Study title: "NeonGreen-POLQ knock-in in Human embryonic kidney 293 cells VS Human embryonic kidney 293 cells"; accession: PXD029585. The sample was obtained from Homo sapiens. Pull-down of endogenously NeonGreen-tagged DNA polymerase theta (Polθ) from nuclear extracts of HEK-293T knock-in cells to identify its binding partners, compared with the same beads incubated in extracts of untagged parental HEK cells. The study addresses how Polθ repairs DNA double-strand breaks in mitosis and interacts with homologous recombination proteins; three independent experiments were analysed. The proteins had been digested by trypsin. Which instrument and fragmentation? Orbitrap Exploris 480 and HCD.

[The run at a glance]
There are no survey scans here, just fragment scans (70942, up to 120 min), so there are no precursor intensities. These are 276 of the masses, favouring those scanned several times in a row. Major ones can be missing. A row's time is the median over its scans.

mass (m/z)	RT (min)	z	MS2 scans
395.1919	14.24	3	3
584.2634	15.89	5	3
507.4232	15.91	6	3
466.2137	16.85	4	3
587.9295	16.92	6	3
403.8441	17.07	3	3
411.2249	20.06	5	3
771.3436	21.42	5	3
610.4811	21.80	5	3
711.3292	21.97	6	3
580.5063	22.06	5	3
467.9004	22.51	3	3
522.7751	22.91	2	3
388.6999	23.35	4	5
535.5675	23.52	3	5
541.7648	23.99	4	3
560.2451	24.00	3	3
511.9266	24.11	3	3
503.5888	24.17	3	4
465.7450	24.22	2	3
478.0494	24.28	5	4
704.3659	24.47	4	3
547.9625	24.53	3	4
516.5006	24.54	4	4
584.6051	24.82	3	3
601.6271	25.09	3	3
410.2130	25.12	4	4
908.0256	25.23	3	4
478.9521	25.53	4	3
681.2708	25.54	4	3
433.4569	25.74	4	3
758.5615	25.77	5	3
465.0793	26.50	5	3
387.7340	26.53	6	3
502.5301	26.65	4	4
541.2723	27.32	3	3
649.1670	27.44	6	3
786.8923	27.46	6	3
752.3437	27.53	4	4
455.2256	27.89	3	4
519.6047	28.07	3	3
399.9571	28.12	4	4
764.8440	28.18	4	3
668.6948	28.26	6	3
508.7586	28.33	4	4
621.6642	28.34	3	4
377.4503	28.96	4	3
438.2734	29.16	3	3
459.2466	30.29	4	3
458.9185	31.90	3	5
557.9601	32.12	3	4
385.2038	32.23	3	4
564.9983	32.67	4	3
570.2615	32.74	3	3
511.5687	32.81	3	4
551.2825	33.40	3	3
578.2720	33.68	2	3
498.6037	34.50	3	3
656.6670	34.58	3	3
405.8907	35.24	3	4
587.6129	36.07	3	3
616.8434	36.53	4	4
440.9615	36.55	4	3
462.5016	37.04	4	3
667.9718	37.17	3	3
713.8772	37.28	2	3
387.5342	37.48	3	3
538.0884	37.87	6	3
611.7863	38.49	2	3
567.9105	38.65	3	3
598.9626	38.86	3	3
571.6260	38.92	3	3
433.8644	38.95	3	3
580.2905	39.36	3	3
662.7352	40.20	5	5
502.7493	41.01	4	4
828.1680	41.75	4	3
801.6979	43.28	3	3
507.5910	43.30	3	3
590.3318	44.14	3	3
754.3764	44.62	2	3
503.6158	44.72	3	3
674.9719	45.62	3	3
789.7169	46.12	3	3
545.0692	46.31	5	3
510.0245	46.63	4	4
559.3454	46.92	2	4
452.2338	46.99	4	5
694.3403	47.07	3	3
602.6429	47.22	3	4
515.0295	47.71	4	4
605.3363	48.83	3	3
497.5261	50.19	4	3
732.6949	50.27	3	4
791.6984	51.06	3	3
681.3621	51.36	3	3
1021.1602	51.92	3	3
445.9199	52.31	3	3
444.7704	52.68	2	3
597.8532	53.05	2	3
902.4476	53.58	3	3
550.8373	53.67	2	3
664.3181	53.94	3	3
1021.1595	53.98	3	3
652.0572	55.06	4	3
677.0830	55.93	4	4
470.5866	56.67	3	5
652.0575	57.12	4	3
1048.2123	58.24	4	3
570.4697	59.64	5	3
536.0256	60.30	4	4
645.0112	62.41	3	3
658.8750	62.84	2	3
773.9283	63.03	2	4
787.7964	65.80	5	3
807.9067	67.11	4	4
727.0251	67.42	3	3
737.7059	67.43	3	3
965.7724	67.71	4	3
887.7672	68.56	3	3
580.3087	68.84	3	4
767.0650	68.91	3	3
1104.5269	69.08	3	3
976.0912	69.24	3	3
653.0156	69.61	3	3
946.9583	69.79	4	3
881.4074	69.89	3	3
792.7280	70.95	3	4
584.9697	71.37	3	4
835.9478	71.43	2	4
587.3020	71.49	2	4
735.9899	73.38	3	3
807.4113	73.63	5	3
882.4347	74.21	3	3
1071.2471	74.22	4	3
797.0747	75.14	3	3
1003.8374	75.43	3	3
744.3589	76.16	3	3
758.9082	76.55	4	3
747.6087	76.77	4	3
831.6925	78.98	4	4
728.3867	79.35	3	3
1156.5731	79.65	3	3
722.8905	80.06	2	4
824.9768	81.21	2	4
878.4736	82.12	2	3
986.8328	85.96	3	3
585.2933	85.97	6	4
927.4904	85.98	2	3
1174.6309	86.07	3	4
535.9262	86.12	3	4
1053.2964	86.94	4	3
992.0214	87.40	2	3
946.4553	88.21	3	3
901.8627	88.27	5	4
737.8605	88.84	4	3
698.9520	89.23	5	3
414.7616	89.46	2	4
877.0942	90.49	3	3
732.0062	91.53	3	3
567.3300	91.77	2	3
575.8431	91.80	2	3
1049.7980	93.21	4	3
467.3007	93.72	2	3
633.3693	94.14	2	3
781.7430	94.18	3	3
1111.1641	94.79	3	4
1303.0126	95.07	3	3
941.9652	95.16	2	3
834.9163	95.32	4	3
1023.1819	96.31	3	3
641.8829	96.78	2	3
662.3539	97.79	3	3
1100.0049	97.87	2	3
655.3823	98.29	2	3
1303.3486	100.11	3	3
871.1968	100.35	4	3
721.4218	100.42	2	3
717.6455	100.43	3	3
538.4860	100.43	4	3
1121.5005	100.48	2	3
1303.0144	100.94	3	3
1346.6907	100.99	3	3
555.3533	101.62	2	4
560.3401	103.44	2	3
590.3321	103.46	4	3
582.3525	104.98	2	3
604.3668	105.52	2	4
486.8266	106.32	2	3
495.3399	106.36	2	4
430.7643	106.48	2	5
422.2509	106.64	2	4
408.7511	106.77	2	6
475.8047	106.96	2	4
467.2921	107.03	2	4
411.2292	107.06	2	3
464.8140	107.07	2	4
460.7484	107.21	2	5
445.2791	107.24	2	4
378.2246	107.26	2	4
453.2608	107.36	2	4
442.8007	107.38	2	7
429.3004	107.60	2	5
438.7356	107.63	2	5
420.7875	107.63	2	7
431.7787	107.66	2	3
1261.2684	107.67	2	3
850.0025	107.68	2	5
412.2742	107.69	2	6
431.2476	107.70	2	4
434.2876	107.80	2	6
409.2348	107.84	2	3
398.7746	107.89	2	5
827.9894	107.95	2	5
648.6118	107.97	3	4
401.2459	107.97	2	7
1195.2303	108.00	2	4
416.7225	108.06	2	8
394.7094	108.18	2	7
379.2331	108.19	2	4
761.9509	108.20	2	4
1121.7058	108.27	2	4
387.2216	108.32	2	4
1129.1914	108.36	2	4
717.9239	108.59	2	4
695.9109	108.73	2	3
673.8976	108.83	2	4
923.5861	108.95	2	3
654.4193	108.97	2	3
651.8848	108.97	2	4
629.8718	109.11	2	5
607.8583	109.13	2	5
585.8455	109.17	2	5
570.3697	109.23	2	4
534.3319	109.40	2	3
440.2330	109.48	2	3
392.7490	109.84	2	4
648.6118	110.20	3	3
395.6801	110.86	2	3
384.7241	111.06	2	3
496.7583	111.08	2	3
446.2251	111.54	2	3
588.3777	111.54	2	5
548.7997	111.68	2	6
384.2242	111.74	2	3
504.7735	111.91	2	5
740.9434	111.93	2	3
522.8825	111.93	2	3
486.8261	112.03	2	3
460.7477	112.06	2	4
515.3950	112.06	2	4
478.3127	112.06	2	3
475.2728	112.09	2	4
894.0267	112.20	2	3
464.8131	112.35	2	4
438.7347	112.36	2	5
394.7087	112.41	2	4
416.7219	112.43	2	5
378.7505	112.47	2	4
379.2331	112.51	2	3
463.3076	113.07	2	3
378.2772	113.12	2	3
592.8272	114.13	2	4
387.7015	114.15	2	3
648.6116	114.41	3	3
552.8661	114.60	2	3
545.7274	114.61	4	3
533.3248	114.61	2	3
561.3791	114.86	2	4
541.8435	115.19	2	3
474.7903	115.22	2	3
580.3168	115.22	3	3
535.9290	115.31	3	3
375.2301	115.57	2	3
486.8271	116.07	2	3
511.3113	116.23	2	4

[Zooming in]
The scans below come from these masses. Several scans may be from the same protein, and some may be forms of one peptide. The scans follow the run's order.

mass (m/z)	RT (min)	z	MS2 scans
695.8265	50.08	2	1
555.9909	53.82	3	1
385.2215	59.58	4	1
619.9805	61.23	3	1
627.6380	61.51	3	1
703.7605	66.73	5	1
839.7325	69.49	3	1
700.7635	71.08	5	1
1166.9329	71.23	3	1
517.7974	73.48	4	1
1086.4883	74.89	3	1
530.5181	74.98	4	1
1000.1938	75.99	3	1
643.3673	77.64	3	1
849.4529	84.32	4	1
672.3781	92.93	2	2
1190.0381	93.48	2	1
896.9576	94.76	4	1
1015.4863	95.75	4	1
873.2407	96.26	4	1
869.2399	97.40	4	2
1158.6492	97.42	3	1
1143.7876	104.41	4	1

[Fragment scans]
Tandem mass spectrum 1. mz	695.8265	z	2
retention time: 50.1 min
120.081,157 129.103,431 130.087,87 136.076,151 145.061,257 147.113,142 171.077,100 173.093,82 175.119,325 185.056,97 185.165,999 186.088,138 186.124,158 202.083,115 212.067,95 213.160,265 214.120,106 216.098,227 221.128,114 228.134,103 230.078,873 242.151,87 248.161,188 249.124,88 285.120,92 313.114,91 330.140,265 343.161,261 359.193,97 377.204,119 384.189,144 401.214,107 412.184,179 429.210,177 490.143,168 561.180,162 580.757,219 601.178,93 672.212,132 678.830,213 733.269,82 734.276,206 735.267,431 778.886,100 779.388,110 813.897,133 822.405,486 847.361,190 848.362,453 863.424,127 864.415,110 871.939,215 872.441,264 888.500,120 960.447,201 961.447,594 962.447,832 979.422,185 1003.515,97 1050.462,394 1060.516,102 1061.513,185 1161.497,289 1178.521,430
Identified fragments: -
Interpretation: no reliable match

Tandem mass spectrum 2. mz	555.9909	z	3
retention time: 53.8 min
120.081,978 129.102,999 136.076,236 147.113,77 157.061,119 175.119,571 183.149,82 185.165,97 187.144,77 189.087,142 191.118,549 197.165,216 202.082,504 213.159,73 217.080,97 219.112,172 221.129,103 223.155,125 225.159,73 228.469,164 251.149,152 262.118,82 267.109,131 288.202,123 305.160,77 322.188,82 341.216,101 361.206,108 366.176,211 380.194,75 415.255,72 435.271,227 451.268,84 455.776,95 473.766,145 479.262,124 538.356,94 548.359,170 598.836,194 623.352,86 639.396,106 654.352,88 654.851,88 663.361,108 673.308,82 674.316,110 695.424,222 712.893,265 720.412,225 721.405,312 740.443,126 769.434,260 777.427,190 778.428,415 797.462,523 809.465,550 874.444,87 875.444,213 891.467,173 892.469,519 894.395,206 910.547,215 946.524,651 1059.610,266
Identified fragments:
175.12 → y1 +R
322.19 → y2 +F
435.27 → y3 +L
548.36 → y4 +I
695.42 → y5 +F
809.47 → y6 +N
946.52 → y7 +H
473.77 → y7++
1059.61 → y8 +L
598.84 → y9++ +H
663.36 → y10++ +E
712.89 → y11++ +V
769.43 → y12++ +L
305.16 → y2-NH3
654.35 → y10-H2O++
654.85 → y10-NH3++
225.16 → b2-NH3
366.18 → int(VEH)
380.19 → int(EHL)
479.26 → int(LVEH)
120.08 → imm(F)
Interpretation: KLVEHLHNFILFR
Probability correct: 99%
Protein: ATP-binding cassette sub-family D member 3 (ABCD3, P28288)

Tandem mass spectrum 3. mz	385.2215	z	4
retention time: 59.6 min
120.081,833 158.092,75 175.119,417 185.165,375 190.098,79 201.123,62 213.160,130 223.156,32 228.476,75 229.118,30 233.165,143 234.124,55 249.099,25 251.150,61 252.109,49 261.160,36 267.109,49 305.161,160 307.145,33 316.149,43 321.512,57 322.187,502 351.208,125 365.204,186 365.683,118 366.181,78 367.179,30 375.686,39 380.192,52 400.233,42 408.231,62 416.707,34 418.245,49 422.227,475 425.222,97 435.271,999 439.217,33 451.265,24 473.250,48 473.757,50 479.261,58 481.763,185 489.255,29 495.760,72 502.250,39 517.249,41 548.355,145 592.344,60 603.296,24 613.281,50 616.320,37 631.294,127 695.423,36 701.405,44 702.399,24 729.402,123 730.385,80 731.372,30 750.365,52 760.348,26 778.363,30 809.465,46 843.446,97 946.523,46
Compared with scan 2, this peptide measures about 128.09 Da lighter. The peaks in common include that scan's y1, y2, y3, y4, y5, y6 and y7.
Identified fragments:
175.12 → y1 +R
322.19 → y2 +F
435.27 → y3 +L
548.36 → y4 +I
695.42 → y5 +F
809.47 → y6 +N
946.52 → y7 +H
213.16 → b2 +LV
479.26 → b4 +EH
592.34 → b5 +L
729.40 → b6 +H
365.20 → b6++
843.45 → b7 +N
422.23 → b7++
495.76 → b8++ +F
158.09 → y1-NH3
305.16 → y2-NH3
418.25 → y3-NH3
185.17 → a2
451.27 → a4
701.41 → a6
201.12 → int(VE-CO)
223.16 → int(HL-CO)
229.12 → int(VE)
233.17 → int(FI-CO)
249.10 → int(EH-H2O)
251.15 → int(HL)
252.11 → int(HN)
261.16 → int(FI)
267.11 → int(EH)
380.19 → int(EHL)
502.25 → int(HLHN)
517.25 → int(EHLH)
120.08 → imm(F)
Interpretation: LVEHLHNFILFR
Probability correct: 99%
Protein: ATP-binding cassette sub-family D member 3 (ABCD3, P28288)

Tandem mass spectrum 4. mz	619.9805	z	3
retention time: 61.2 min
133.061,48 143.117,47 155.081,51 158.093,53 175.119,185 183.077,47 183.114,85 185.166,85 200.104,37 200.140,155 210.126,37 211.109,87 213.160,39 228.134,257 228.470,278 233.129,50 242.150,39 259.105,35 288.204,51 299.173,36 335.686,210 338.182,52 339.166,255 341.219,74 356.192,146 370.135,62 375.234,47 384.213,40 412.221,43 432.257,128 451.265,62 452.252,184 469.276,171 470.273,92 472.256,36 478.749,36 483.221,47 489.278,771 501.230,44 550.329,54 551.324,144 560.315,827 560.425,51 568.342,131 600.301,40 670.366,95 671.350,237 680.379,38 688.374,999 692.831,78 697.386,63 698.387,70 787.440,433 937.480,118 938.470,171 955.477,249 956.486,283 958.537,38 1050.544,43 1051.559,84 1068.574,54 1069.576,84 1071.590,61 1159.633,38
Identified fragments: -
Interpretation: unassigned

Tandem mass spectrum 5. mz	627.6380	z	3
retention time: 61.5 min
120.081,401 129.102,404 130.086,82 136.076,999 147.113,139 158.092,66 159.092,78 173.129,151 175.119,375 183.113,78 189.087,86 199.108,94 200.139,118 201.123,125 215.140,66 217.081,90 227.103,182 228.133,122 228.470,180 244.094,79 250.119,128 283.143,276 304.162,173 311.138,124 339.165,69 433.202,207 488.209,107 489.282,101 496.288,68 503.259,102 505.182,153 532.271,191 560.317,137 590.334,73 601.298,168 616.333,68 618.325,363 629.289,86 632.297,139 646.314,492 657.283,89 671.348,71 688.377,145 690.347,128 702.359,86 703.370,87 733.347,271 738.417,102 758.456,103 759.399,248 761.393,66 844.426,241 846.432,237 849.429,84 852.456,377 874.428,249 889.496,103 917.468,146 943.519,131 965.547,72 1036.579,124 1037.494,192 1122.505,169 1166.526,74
Identified fragments:
175.12 → y1 +R
304.16 → y2 +E
433.20 → y3 +E
532.27 → y4 +V
646.31 → y5 +N
759.40 → y6 +L
874.43 → y7 +D
1037.49 → y8 +Y
1166.53 → y9 +E
632.30 → y10++ +P
618.33 → b5
844.43 → b7 +PE
1122.51 → b9 +YD
158.09 → y1-NH3
629.29 → y5-NH3
227.10 → b2-NH3
488.21 → b4-NH3
601.30 → b5-NH3
590.33 → a5
200.14 → int(NL-CO)
228.13 → int(NL)
120.08 → imm(F)
136.08 → imm(Y)
Interpretation: KDFNLPEYDLNVEER
Probability correct: 99%
Protein: Erbin (ERBIN, Q96RT1)

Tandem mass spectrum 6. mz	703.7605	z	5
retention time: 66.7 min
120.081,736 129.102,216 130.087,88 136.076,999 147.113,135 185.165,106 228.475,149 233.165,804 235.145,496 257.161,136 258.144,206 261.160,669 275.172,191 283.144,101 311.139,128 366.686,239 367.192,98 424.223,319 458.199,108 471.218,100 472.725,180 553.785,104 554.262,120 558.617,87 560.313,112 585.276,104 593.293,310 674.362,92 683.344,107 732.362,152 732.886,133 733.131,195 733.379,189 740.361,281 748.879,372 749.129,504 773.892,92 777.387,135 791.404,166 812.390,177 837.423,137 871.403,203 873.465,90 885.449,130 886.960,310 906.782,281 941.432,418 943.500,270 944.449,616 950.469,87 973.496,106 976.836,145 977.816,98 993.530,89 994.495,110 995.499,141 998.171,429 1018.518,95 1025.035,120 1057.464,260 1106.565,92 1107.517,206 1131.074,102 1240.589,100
Identified fragments:
147.11 → y1 +K
275.17 → y2 +Q
732.36 → y6
366.69 → y6++
944.45 → y8 +PD
472.73 → y8++
1107.52 → y9 +Y
554.26 → y9++
995.50 → y17++
998.17 → y25+++
261.16 → b2 +LF
424.22 → b3 +Y
129.10 → y1-H2O
130.09 → y1-NH3
257.16 → y2-H2O
258.14 → y2-NH3
233.17 → a2
283.14 → int(FY-CO)
311.14 → int(FY)
458.20 → int(DGRE)
120.08 → imm(F)
136.08 → imm(Y)
Interpretation: LFYVPQRPYM[Oxidation]TLGTLRDQVIYPDGREDQK
Probability correct: 90%
Protein: ATP-binding cassette sub-family D member 3 (ABCD3, P28288)

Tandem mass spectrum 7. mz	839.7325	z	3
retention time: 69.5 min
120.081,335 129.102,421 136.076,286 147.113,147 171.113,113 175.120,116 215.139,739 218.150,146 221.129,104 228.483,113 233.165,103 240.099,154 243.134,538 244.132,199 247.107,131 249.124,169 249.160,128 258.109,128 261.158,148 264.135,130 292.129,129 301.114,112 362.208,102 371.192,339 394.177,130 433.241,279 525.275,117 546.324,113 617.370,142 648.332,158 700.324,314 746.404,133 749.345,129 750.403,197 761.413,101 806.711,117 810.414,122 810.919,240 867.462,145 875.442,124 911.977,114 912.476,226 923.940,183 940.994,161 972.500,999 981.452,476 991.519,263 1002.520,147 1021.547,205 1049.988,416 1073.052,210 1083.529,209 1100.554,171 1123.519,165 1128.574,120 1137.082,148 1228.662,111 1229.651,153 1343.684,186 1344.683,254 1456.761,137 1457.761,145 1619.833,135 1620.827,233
Identified fragments:
175.12 → y1 +R
750.40 → y13++
923.94 → y16++ +CED
981.45 → y17++ +D
1049.99 → y18++ +H
1123.52 → y19++ +F
749.35 → y19+++
806.71 → y21+++ +AT
171.11 → b2 +VA
120.08 → imm(F)
Interpretation: VATFHDCEDAARELQSQIQEAR
Probability correct: 90%
Protein: Dolichol-phosphate mannosyltransferase subunit 3 (DPM3, Q9P2X0)

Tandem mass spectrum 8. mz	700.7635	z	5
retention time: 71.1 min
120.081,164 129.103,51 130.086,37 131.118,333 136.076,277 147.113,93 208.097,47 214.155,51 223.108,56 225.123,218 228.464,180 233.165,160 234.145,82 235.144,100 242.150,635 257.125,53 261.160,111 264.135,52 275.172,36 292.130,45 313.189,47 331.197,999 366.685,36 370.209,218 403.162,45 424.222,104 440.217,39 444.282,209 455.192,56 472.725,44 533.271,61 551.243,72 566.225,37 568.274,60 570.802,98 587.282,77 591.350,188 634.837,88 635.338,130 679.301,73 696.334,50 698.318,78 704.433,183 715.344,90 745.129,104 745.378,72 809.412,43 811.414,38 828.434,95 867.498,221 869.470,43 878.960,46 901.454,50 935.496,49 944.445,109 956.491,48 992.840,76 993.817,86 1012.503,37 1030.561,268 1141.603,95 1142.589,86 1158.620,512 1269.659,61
Identified fragments:
147.11 → y1 +K
275.17 → y2 +Q
366.69 → y6++
944.45 → y8 +PD
472.73 → y8++
992.84 → y25+++
261.16 → b2 +LF
424.22 → b3 +Y
129.10 → y1-H2O
130.09 → y1-NH3
715.34 → y6-NH3
1269.66 → b21-NH3++
233.17 → a2
120.08 → imm(F)
136.08 → imm(Y)
Interpretation: LFYVPQRPYMTLGTLRDQVIYPDGREDQK picked at isotope +1
Probability correct: 80%
Protein: ATP-binding cassette sub-family D member 3 (ABCD3, P28288), if the peptide is right

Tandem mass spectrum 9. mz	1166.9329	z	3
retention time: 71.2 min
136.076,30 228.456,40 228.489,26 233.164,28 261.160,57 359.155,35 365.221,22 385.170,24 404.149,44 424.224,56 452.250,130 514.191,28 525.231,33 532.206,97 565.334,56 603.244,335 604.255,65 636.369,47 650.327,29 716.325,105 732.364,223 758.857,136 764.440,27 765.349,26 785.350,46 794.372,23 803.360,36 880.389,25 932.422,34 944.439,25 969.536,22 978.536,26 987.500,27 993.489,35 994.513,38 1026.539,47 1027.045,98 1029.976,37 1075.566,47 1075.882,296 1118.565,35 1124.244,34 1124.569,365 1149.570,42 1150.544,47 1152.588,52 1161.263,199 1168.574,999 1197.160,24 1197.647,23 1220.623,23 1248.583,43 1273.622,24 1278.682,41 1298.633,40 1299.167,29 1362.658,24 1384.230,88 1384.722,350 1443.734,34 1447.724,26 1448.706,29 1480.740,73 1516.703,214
Relative to scan 6, this peptide measures about 15.99 Da lighter. Recurring here: scan 6's b2, b3, y6 and y8.
Identified fragments:
732.36 → y6
944.44 → y8 +PD
1447.72 → y12
261.16 → b2 +LF
424.22 → b3 +Y
1026.54 → b17++
1384.23 → b23++
233.16 → a2
1161.26 → p-NH3+++
136.08 → imm(Y)
1027.05 → b17++ iso1
Interpretation: LFYVPQRPYMTLGTLRDQVIYPDGREDQK
Probability correct: 60%
Protein: ATP-binding cassette sub-family D member 3 (ABCD3, P28288), if the peptide is right
Probably co-isolated: LASPSGSTSSGLEVVAPEGTSAPGGGPGTLDDSATICR (3+), giving y6 650.33, y8 880.39, y12 1248.58, b14 1273.62, b16 1443.73, y16 1516.70

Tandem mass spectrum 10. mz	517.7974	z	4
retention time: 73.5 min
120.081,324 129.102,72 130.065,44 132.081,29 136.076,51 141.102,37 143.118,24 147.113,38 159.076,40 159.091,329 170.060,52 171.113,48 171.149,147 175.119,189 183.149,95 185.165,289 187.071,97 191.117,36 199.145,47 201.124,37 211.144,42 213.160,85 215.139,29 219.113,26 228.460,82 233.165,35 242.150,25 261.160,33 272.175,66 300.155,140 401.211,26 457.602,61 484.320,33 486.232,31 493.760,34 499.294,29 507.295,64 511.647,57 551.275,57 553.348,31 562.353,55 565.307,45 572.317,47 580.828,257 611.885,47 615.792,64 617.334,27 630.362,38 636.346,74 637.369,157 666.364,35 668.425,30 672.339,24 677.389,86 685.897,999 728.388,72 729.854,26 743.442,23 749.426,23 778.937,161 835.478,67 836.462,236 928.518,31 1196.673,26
Identified fragments:
175.12 → y1 +R
401.21 → y3 +PE
630.36 → y5 +TK
743.44 → y6 +L
507.30 → y9++ +GGR
580.83 → y10++ +F
637.37 → y11++ +L
685.90 → y12++ +P
457.60 → y12+++
778.94 → y13++ +W
835.48 → y14++ +L
928.52 → y16++ +GE
213.16 → b2 +VL
572.32 → y10-NH3++
677.39 → y12-NH3++
185.17 → a2
143.12 → int(LG-CO)
159.08 → int(GE-CO)
171.11 → int(LG)
183.15 → int(PL-CO)
187.07 → int(GE)
211.14 → int(PL)
215.14 → int(LT)
233.17 → int(LF-CO)
261.16 → int(LF)
300.16 → int(LGE)
486.23 → int(GELW)
120.08 → imm(F)
159.09 → imm(W)
Interpretation: VLGELWPLFGGRLTKPER
Probability correct: 99%
Protein: ATP-binding cassette sub-family D member 3 (ABCD3, P28288)

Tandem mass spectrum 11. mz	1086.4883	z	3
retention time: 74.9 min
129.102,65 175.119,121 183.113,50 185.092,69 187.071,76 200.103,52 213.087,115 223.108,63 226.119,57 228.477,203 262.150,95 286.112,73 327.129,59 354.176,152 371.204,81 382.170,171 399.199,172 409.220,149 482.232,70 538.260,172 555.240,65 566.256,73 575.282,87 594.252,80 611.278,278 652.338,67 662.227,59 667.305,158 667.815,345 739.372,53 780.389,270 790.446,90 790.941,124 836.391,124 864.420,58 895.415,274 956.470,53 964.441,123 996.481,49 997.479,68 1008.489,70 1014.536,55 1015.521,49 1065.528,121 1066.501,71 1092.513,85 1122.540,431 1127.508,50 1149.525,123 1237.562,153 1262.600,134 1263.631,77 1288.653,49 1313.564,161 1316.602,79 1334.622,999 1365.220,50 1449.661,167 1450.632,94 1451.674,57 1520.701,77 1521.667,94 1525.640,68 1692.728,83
Identified fragments:
175.12 → y1 +R
262.15 → y2 +S
409.22 → y3 +F
538.26 → y4 +E
667.31 → y5 +E
780.39 → y6 +L
895.42 → y7 +D
1008.49 → y8 +L
1065.53 → y9 +G
1122.54 → y10 +G
1237.56 → y11 +D
1334.62 → y12 +P
667.82 → y12++
1449.66 → y13 +D
1520.70 → y14 +A
1692.73 → y16 +GD
399.20 → b5
611.28 → b7 +PD
836.39 → b10 +PGA
964.44 → b11 +Q
1092.51 → b12 +Q
1149.53 → b13 +G
1262.60 → b14 +I
1316.60 → y12-H2O
382.17 → b5-NH3
594.25 → b7-NH3
371.20 → a5
185.09 → int(PD-CO)
187.07 → int(EG)
200.10 → int(AQ)
213.09 → int(PD)
226.12 → int(PGA)
286.11 → int(GGGN)
327.13 → int(NPD)
354.18 → int(PGAQ)
482.23 → int(PGAQQ)
555.24 → int(PDGGLD)
566.26 → int(PDPGAQ)
Interpretation: LGGGNPDPGAQQGISSEGDADPDGGLDLEEFSR
Probability correct: 99%
Protein: Mitochondrial adenyl nucleotide antiporter SLC25A23 (SLC25A23, Q9BV35)

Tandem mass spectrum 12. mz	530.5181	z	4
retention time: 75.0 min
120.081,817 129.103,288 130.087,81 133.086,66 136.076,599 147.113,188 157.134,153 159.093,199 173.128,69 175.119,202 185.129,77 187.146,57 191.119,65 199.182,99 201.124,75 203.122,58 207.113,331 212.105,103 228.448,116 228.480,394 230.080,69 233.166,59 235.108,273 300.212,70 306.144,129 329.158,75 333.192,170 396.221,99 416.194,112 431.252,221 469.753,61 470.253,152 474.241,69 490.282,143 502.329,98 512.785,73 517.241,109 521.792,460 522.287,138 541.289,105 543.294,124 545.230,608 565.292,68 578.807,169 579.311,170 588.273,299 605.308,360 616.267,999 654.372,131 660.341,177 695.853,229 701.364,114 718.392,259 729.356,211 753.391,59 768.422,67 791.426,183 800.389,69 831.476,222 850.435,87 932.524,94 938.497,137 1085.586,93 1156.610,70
Identified fragments:
147.11 → y1 +K
333.19 → y2 +W
470.25 → y3 +H
541.29 → y4 +A
654.37 → y5 +L
791.43 → y6 +H
396.22 → y6++
938.50 → y7 +F
469.75 → y7++
1085.59 → y8 +F
543.29 → y8++
1156.61 → y9 +A
578.81 → y9++
660.34 → y10++ +Y
695.85 → y11++ +A
329.16 → b3 +RGD
416.19 → b4 +S
545.23 → b5 +E
616.27 → b6 +A
729.36 → b7 +I
800.39 → b8 +A
129.10 → y1-H2O
130.09 → y1-NH3
517.24 → a5
588.27 → a6
701.36 → a7
157.13 → int(AI-CO)
185.13 → int(AI)
207.11 → int(AY-CO)
235.11 → int(AY)
306.14 → int(AYA)
120.08 → imm(F)
136.08 → imm(Y)
159.09 → imm(W)
579.31 → y9++ iso1
Interpretation: RGDSEAIAYAFFHLAHWK
Probability correct: 99%
Protein: Isoform 4 of Suppressor of tumorigenicity 7 protein (ST7, Q9NRC1-4) (or a close relative)

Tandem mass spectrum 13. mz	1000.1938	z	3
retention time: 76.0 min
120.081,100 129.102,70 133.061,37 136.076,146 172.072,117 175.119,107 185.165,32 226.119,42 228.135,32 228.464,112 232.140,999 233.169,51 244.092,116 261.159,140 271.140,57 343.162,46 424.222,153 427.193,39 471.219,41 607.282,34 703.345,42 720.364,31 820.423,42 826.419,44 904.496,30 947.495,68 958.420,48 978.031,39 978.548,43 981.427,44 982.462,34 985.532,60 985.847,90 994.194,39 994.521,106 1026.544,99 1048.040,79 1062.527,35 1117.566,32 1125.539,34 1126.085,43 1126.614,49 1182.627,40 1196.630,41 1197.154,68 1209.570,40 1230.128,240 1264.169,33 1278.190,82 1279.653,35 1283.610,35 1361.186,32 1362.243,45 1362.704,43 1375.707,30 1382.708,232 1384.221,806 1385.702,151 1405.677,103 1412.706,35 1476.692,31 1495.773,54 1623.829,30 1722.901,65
Identified fragments:
175.12 → y1 +R
232.14 → y2 +G
607.28 → y5 +YPD
720.36 → y6 +I
947.50 → y8 +QV
1062.53 → y9 +D
1048.04 → y18++
1126.09 → y19++ +R
261.16 → b2 +LF
424.22 → b3 +Y
904.50 → b7
1026.54 → b17++
1196.63 → b20++ +QVI
1278.19 → b21++ +Y
1384.22 → b23++ +PD
1412.71 → b24++ +G
427.19 → y4-NH3
703.35 → y6-NH3
1117.57 → y19-NH3++
1230.13 → y21-NH3++
1279.65 → y22-NH3++
1361.19 → y23-NH3++
1375.71 → b23-NH3++
233.17 → a2
994.19 → p-H2O+++
994.52 → p-NH3+++
226.12 → int(PQ)
228.14 → int(QV)
244.09 → int(DQ)
343.16 → int(DQV)
120.08 → imm(F)
136.08 → imm(Y)
Interpretation: LFYVPQRPYMTLGTLRDQVIYPDGR
Probability correct: 90%
Protein: ATP-binding cassette sub-family D member 3 (ABCD3, P28288)

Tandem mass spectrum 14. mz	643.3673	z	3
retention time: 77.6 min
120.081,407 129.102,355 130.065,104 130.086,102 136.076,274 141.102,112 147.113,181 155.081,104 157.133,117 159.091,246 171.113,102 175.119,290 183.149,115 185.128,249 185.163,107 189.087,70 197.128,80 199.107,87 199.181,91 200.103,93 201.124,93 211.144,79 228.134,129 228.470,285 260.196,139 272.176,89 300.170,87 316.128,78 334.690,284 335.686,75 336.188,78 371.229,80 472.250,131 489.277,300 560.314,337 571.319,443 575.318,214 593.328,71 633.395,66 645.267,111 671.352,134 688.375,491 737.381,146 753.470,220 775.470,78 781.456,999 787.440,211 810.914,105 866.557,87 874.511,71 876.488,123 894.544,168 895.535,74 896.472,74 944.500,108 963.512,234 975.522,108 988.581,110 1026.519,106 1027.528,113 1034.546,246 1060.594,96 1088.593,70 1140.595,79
Identified fragments:
147.11 → y1 +K
260.20 → y2 +I
575.32 → y4 +WE
876.49 → y7 +STI
963.51 → y8 +S
1034.55 → y9 +A
472.25 → b4
571.32 → b5 +V
334.69 → b6++ +P
781.46 → b7 +L
894.54 → b8 +I
129.10 → y1-H2O
130.09 → y1-NH3
371.23 → y3-H2O
336.19 → y5-NH3++
159.09 → imm(W)
Interpretation: SRVEVPLIASSTIWEIK
Probability correct: 99%
Protein: Isoform 4 of Suppressor of tumorigenicity 7 protein (ST7, Q9NRC1-4) (or a close relative)

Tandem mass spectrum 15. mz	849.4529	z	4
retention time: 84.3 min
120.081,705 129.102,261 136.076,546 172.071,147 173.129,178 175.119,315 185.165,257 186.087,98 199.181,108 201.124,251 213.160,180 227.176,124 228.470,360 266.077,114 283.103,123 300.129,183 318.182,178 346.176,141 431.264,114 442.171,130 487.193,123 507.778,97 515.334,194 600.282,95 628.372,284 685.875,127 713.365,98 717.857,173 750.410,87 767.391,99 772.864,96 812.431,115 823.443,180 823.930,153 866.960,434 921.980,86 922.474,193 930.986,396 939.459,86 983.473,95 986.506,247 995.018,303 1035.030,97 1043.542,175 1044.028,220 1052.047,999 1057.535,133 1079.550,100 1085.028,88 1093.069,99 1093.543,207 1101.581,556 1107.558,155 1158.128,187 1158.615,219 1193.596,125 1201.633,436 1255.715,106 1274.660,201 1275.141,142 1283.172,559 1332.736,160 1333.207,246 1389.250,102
Identified fragments:
175.12 → y1 +R
515.33 → y4 +QIV
507.78 → y8++
1255.72 → y10 +IK
628.37 → y10++
685.88 → y11++ +D
823.44 → y13++ +FQ
866.96 → y14++ +S
930.99 → y15++ +Q
995.02 → y16++ +Q
1052.05 → y17++ +N
1101.58 → y18++ +V
1158.13 → y19++ +L
1201.63 → y20++ +S
1283.17 → y21++ +Y
1389.25 → y23++ +LV
172.07 → b2 +NG
300.13 → b3 +Q
1079.55 → b10
921.98 → y15-H2O++
922.47 → y15-NH3++
986.51 → y16-NH3++
1043.54 → y17-NH3++
1093.07 → y18-NH3++
283.10 → b3-NH3
487.19 → b5-NH3
600.28 → b6-NH3
713.37 → b7-NH3
812.43 → b8-NH3
1274.66 → b12-NH3
173.13 → int(SL-CO)
185.17 → int(LV-CO)
186.09 → int(GQ)
199.18 → int(IL-CO)
201.12 → int(SL)
213.16 → int(LV)
227.18 → int(IL)
318.18 → int(GFI)
431.26 → int(GFIL)
120.08 → imm(F)
136.08 → imm(Y)
Interpretation: NGQGFILVYSLVNQQSFQDIKPMRDQIVR picked at isotope +1
Probability correct: 99%
Protein: Ras-related protein Rap-2c (RAP2C, Q9Y3L5)

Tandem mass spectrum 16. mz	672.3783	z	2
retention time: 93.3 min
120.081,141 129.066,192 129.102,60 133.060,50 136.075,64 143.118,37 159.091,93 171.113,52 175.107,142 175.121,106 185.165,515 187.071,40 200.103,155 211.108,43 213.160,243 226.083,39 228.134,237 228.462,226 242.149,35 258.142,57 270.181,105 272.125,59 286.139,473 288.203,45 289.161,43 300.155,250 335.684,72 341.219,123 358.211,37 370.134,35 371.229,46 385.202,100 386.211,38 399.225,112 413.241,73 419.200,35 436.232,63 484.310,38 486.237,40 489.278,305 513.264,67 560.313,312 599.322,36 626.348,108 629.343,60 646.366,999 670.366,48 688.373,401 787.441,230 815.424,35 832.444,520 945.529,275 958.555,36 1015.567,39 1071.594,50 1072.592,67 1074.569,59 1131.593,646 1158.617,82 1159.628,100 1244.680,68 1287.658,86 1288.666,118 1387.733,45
Identified fragments:
175.12 → y1 +R
289.16 → y3 +GG
436.23 → y4 +F
646.37 → y6 +PL
832.44 → y7 +W
945.53 → y8 +L
1074.57 → y9 +E
1131.59 → y10 +G
1244.68 → y11 +L
213.16 → b2 +VL
270.18 → b3 +G
399.23 → b4 +E
419.20 → y4-NH3
629.34 → y6-NH3
815.42 → y7-NH3
185.17 → a2
371.23 → a4
143.12 → int(LG-CO)
171.11 → int(LG)
187.07 → int(GE)
300.16 → int(LGE)
358.21 → int(PLF)
413.24 → int(LGEL)
486.24 → int(GELW)
120.08 → imm(F)
159.09 → imm(W)
Interpretation: VLGELWPLFGGR
Probability correct: 99%
Protein: ATP-binding cassette sub-family D member 3 (ABCD3, P28288)

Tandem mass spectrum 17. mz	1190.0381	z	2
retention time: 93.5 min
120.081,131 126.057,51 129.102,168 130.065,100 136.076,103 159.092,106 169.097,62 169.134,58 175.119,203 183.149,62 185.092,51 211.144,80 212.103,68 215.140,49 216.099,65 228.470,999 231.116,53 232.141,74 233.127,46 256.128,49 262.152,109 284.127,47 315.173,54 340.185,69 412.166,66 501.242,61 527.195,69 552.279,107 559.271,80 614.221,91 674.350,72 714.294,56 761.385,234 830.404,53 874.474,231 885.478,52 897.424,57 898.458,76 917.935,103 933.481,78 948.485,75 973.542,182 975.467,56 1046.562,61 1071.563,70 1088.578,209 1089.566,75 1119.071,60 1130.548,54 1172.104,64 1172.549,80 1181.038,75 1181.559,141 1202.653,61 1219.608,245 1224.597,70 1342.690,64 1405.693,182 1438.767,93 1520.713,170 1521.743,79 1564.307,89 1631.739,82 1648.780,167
Identified fragments:
175.12 → y1 +R
674.35 → y6
761.39 → y7 +S
874.47 → y8 +L
973.54 → y9 +V
1088.58 → y10 +D
1219.61 → y11 +M
1405.69 → y12 +W
1520.71 → y13 +D
1648.78 → y14 +Q
917.94 → y16++ +SV
975.47 → y17++ +D
1631.74 → y14-NH3
412.17 → b4-H2O
527.20 → b5-H2O
614.22 → b6-H2O
216.10 → a3
1181.04 → p-H2O++
159.09 → imm(W)
Interpretation: EGGWDSVQDWMDVLSGGEKQR
Probability correct: 99%
Protein: ATP-binding cassette sub-family D member 3 (ABCD3, P28288)

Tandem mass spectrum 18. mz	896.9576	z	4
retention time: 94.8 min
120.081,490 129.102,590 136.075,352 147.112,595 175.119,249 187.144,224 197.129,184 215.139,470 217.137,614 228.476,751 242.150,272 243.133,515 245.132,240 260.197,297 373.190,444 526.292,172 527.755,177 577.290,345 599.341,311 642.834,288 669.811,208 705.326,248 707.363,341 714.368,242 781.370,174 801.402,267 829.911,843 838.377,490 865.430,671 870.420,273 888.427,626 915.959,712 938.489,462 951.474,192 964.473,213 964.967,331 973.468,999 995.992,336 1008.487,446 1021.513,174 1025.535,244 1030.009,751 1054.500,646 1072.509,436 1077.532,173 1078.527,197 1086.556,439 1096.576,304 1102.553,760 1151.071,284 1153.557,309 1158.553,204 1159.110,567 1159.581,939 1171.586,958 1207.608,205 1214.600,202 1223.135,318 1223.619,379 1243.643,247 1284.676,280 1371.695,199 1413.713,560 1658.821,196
Identified fragments:
147.11 → y1 +K
260.20 → y2 +I
1025.54 → y8
1096.58 → y9 +A
1243.64 → y10 +F
1371.70 → y11 +Q
1658.82 → y14 +GTE
829.91 → y14++
865.43 → y15++ +A
577.29 → y15+++
915.96 → y16++ +T
973.47 → y17++ +D
1030.01 → y18++ +L
1086.56 → y19++ +I
1151.07 → y20++ +E
1207.61 → y21++ +L
599.34 → b5
714.37 → b6 +D
801.40 → b7 +S
888.43 → b8 +S
1072.51 → b10 +PS
1171.59 → b11 +V
1284.68 → b12 +L
642.83 → b12++
1413.71 → b13 +E
707.36 → b13++
129.10 → y1-H2O
964.47 → y17-H2O++
964.97 → y17-NH3++
1021.51 → y18-NH3++
1077.53 → y19-H2O++
870.42 → b8-H2O
1054.50 → b10-H2O
527.76 → b10-H2O++
1153.56 → b11-H2O
215.14 → int(EI-CO)
243.13 → int(EI)
120.08 → imm(F)
136.08 → imm(Y)
Interpretation: KEIEVDSSPSVLEILDTAGTEQFASMRDLYIK
Probability correct: 99%
Protein: Ras-related protein Rap-2c (RAP2C, Q9Y3L5) (or a close relative)

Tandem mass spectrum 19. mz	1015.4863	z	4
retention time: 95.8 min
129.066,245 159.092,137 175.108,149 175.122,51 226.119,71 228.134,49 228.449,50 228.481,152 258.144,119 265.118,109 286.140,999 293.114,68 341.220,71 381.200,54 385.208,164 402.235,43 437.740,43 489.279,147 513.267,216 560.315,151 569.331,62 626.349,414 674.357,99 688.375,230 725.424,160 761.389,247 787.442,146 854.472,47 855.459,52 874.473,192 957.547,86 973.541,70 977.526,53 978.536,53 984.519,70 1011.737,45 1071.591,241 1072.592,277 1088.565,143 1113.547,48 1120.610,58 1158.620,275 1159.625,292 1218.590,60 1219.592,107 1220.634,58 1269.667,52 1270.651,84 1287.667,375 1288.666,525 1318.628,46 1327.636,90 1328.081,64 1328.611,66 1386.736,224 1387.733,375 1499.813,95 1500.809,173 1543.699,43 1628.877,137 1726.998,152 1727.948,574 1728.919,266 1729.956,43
Relative to scan 17, the neutral mass is about 1679.85 Da heavier. The peaks in common include that scan's y1, y6, y7, y8, y9 and y10.
Identified fragments:
175.12 → y1 +R
560.32 → y4 +EKQ
674.36 → y6 +GG
761.39 → y7 +S
381.20 → y7++
874.47 → y8 +L
437.74 → y8++
973.54 → y9 +V
1088.57 → y10 +D
1218.59 → y32+++
293.11 → b2 +EY
1327.64 → b23++
1543.70 → b26++ +WMD
1318.63 → b23-H2O++
265.12 → a2
159.09 → imm(W)
Interpretation: EYLDNVQLGHILEREGGWDSVQDWMDVLSGGEKQR
Probability correct: 90%
Protein: ATP-binding cassette sub-family D member 3 (ABCD3, P28288)

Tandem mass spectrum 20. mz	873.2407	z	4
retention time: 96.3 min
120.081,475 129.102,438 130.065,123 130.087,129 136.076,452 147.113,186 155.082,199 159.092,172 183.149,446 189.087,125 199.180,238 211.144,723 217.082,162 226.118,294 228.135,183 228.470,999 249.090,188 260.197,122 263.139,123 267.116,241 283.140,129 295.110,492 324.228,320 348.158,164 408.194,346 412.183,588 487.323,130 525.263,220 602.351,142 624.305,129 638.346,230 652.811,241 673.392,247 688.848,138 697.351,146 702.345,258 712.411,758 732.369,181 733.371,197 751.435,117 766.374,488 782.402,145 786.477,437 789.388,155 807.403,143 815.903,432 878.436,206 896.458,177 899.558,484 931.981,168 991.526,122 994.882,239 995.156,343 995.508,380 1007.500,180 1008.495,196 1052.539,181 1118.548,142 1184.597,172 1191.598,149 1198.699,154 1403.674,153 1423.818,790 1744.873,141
Identified fragments:
147.11 → y1 +K
260.20 → y2 +I
487.32 → y4 +NI
602.35 → y5 +D
673.39 → y6 +A
786.48 → y7 +I
899.56 → y8 +I
1198.70 → y11 +GEI
1423.82 → y14 +PGA
712.41 → y14++
249.09 → b2 +TM[Oxidation]
348.16 → b3 +V
1118.55 → b10
624.31 → b11++ +E
652.81 → b12++ +G
1403.67 → b13 +V
702.35 → b13++
766.37 → b14++ +Q
815.90 → b15++ +V
129.10 → y1-H2O
130.09 → y1-NH3
807.40 → b15-NH3++
226.12 → int(PGA)
283.14 → int(PGAG)
324.23 → int(IPL)
412.18 → int(PGAGE)
525.26 → int(PGAGEI)
Interpretation: TM[Oxidation]VSQQEKGIEGVQVIPLIPGAGEIIIADNIIK
Probability correct: 99%
Protein: ATP-binding cassette sub-family D member 3 (ABCD3, P28288)

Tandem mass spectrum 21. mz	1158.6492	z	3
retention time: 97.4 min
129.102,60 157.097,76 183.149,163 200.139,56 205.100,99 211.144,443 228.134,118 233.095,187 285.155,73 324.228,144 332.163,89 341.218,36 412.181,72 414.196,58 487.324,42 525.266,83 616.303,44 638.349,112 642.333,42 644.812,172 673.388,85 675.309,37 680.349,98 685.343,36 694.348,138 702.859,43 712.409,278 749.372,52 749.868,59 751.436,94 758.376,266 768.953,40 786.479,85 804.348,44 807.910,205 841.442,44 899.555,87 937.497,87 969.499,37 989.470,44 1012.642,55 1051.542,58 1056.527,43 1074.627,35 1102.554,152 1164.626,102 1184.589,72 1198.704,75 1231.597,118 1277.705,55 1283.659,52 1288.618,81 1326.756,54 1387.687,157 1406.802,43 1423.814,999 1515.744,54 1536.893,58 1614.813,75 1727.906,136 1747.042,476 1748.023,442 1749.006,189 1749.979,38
Compared with scan 20, this peptide measures about 16.01 Da lighter. Shared peaks include that scan's y4, y6, y8, y11, y14 and y14++. Shifted by that mass, divided by the ion's charge: that scan's b10 to 1102.55, b11++ to 616.30, b12++ to 644.81, b13 to 1387.69, b13++ to 694.35.
Identified fragments:
487.32 → y4
673.39 → y6 +AD
899.56 → y8 +II
1012.64 → y9 +I
1198.70 → y11 +GE
1326.76 → y13 +GA
1423.81 → y14 +P
712.41 → y14++
1536.89 → y15 +I
768.95 → y15++
1747.04 → y17 +PL
233.10 → b2 +TM
332.16 → b3 +V
675.31 → b6 +SQQ
804.35 → b7 +E
989.47 → b9 +KG
1102.55 → b10 +I
1231.60 → b11 +E
616.30 → b11++
1288.62 → b12 +G
644.81 → b12++
1387.69 → b13 +V
694.35 → b13++
1515.74 → b14 +Q
758.38 → b14++
1614.81 → b15 +V
807.91 → b15++
1727.91 → b16 +I
129.10 → y1-H2O
685.34 → b13-H2O++
749.37 → b14-H2O++
749.87 → b14-NH3++
205.10 → a2
157.10 → int(GV)
183.15 → int(IP-CO)
200.14 → int(VQ-CO)
211.14 → int(IP)
228.13 → int(VQ)
285.16 → int(GVQ)
324.23 → int(IPL)
341.22 → int(QVI)
412.18 → int(PGAGE)
414.20 → int(EGVQ)
525.27 → int(PGAGEI)
Interpretation: TMVSQQEKGIEGVQVIPLIPGAGEIIIADNIIK
Probability correct: 99%
Protein: ATP-binding cassette sub-family D member 3 (ABCD3, P28288)

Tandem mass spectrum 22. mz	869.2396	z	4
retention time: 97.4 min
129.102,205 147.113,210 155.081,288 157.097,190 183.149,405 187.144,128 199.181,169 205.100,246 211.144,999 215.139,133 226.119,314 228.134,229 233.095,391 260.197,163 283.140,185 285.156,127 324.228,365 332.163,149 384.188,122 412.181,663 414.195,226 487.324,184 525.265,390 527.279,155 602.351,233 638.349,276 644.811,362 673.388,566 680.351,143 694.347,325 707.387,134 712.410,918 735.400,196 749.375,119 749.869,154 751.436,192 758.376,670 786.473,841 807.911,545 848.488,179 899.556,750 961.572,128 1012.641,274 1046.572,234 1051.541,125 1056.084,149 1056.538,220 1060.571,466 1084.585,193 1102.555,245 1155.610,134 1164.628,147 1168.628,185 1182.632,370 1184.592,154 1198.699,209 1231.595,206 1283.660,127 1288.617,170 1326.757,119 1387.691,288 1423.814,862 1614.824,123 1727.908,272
Same neutral mass as scan 21, in a different charge state and at about the same time. Shared peaks include that scan's y4, y6, y8, y9, y11, y13, y14 and y14++.
Identified fragments:
147.11 → y1 +K
260.20 → y2 +I
187.14 → y3++ +I
487.32 → y4 +N
602.35 → y5 +D
673.39 → y6 +A
786.47 → y7 +I
899.56 → y8 +I
1012.64 → y9 +I
1198.70 → y11 +GE
1326.76 → y13 +GA
1423.81 → y14 +P
712.41 → y14++
233.10 → b2 +TM
332.16 → b3 +V
1102.56 → b10
1231.60 → b11 +E
1288.62 → b12 +G
644.81 → b12++
1387.69 → b13 +V
694.35 → b13++
758.38 → b14++ +Q
1614.82 → b15 +V
807.91 → b15++
1727.91 → b16 +I
129.10 → y1-H2O
749.38 → b14-H2O++
749.87 → b14-NH3++
205.10 → a2
155.08 → int(PG)
157.10 → int(GV)
183.15 → int(IP-CO)
211.14 → int(IP)
226.12 → int(PGA)
228.13 → int(VQ)
283.14 → int(PGAG)
285.16 → int(GVQ)
324.23 → int(IPL)
412.18 → int(PGAGE)
414.20 → int(EGVQ)
525.27 → int(PGAGEI)
Interpretation: TMVSQQEKGIEGVQVIPLIPGAGEIIIADNIIK
Probability correct: 99%
Protein: ATP-binding cassette sub-family D member 3 (ABCD3, P28288)

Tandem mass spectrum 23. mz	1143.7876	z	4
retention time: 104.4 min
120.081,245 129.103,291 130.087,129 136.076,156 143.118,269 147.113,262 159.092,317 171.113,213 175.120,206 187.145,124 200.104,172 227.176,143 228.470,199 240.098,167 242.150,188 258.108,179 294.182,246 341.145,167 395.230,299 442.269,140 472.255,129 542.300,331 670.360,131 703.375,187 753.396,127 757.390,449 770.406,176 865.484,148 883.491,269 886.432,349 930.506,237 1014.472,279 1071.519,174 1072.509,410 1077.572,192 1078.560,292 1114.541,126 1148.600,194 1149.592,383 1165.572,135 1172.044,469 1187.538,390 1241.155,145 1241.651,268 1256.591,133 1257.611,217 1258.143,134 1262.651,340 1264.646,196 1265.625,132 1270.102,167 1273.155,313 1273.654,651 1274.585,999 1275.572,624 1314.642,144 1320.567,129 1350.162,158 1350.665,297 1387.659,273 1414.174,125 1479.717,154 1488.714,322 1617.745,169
Identified fragments:
147.11 → y1 +K
294.18 → y2 +F
395.23 → y3 +T
542.30 → y4 +F
670.36 → y5 +Q
757.39 → y6 +S
886.43 → y7 +E
1072.51 → y8 +W
1187.54 → y9 +D
1274.59 → y10 +S
1387.66 → y11 +L
1488.71 → y12 +T
1617.75 → y13 +E
171.11 → b2 +GL
242.15 → b3 +A
1262.65 → b12
753.40 → b14++ +KD
1014.47 → b18++
1114.54 → b20++ +LS
1172.04 → b21++ +D
1314.64 → b24++ +LTA
1350.16 → b25++ +A
1414.17 → b26++ +Q
129.10 → y1-H2O
130.09 → y1-NH3
472.26 → b5-H2O
1270.10 → b23-H2O++
143.12 → a2
200.10 → int(AQ)
240.10 → int(QE-H2O)
258.11 → int(QE)
442.27 → int(KEAL)
120.08 → imm(F)
136.08 → imm(Y)
159.09 → imm(W)
1350.67 → b25++ iso1
Interpretation: GLATFCLDKEALKDEYDDLSDLTAAQQETLSDWESQFTFK
Probability correct: 99%
Protein: Membrane-associated progesterone receptor component 1 (PGRMC1, O00264)

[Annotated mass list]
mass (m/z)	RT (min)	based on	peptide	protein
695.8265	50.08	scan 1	unknown	-
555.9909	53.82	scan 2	KLVEHLHNFILFR	ABCD3
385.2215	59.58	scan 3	LVEHLHNFILFR	ABCD3
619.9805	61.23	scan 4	unknown	-
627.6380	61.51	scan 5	KDFNLPEYDLNVEER	ERBIN
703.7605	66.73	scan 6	LFYVPQRPYM[Oxidation]TLGTLRDQVIYPDGREDQK	ABCD3
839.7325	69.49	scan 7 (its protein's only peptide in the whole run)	VATFHDCEDAARELQSQIQEAR	DPM3 (rests on one peptide)
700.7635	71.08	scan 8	LFYVPQRPYMTLGTLRDQVIYPDGREDQK picked at isotope +1 (uncertain)	ABCD3, if the peptide is right
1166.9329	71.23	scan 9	LFYVPQRPYMTLGTLRDQVIYPDGREDQK (uncertain)	ABCD3, if the peptide is right
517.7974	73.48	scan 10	VLGELWPLFGGRLTKPER	ABCD3
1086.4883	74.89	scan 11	LGGGNPDPGAQQGISSEGDADPDGGLDLEEFSR	SLC25A23
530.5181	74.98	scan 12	RGDSEAIAYAFFHLAHWK	ST7 (or a close relative)
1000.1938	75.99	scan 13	LFYVPQRPYMTLGTLRDQVIYPDGR	ABCD3
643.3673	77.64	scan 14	SRVEVPLIASSTIWEIK	ST7 (or a close relative)
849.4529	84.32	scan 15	NGQGFILVYSLVNQQSFQDIKPMRDQIVR picked at isotope +1	RAP2C
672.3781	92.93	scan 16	VLGELWPLFGGR	ABCD3
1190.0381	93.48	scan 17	EGGWDSVQDWMDVLSGGEKQR	ABCD3
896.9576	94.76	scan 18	KEIEVDSSPSVLEILDTAGTEQFASMRDLYIK	RAP2C (or a close relative)
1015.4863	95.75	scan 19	EYLDNVQLGHILEREGGWDSVQDWMDVLSGGEKQR	ABCD3
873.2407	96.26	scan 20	TM[Oxidation]VSQQEKGIEGVQVIPLIPGAGEIIIADNIIK	ABCD3
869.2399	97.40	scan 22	TMVSQQEKGIEGVQVIPLIPGAGEIIIADNIIK	ABCD3
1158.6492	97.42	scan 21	TMVSQQEKGIEGVQVIPLIPGAGEIIIADNIIK	ABCD3
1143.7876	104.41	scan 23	GLATFCLDKEALKDEYDDLSDLTAAQQETLSDWESQFTFK	PGRMC1

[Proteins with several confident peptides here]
- Scans 2, 3, 6, 10, 13, 16, 17, 19, 20, 21 and 22: 9 peptides of ATP-binding cassette sub-family D member 3 (ABCD3, P28288). These scans cover residues 298-310, 409-441, 485-502, 505-533 and 544-578 of its 659 residues. Scans 8 and 9 may belong here too.
- Scans 12 and 14: 2 peptides of Isoform 4 of Suppressor of tumorigenicity 7 protein (ST7, Q9NRC1-4). These scans cover residues 174-190 and 393-410 of its 534 residues. Each could also come from a close relative.
- Scans 15 and 18: 2 peptides of Ras-related protein Rap-2c (RAP2C, Q9Y3L5). These scans cover residues 42-102 of its 183 residues. 1 of the peptides could also come from a close relative.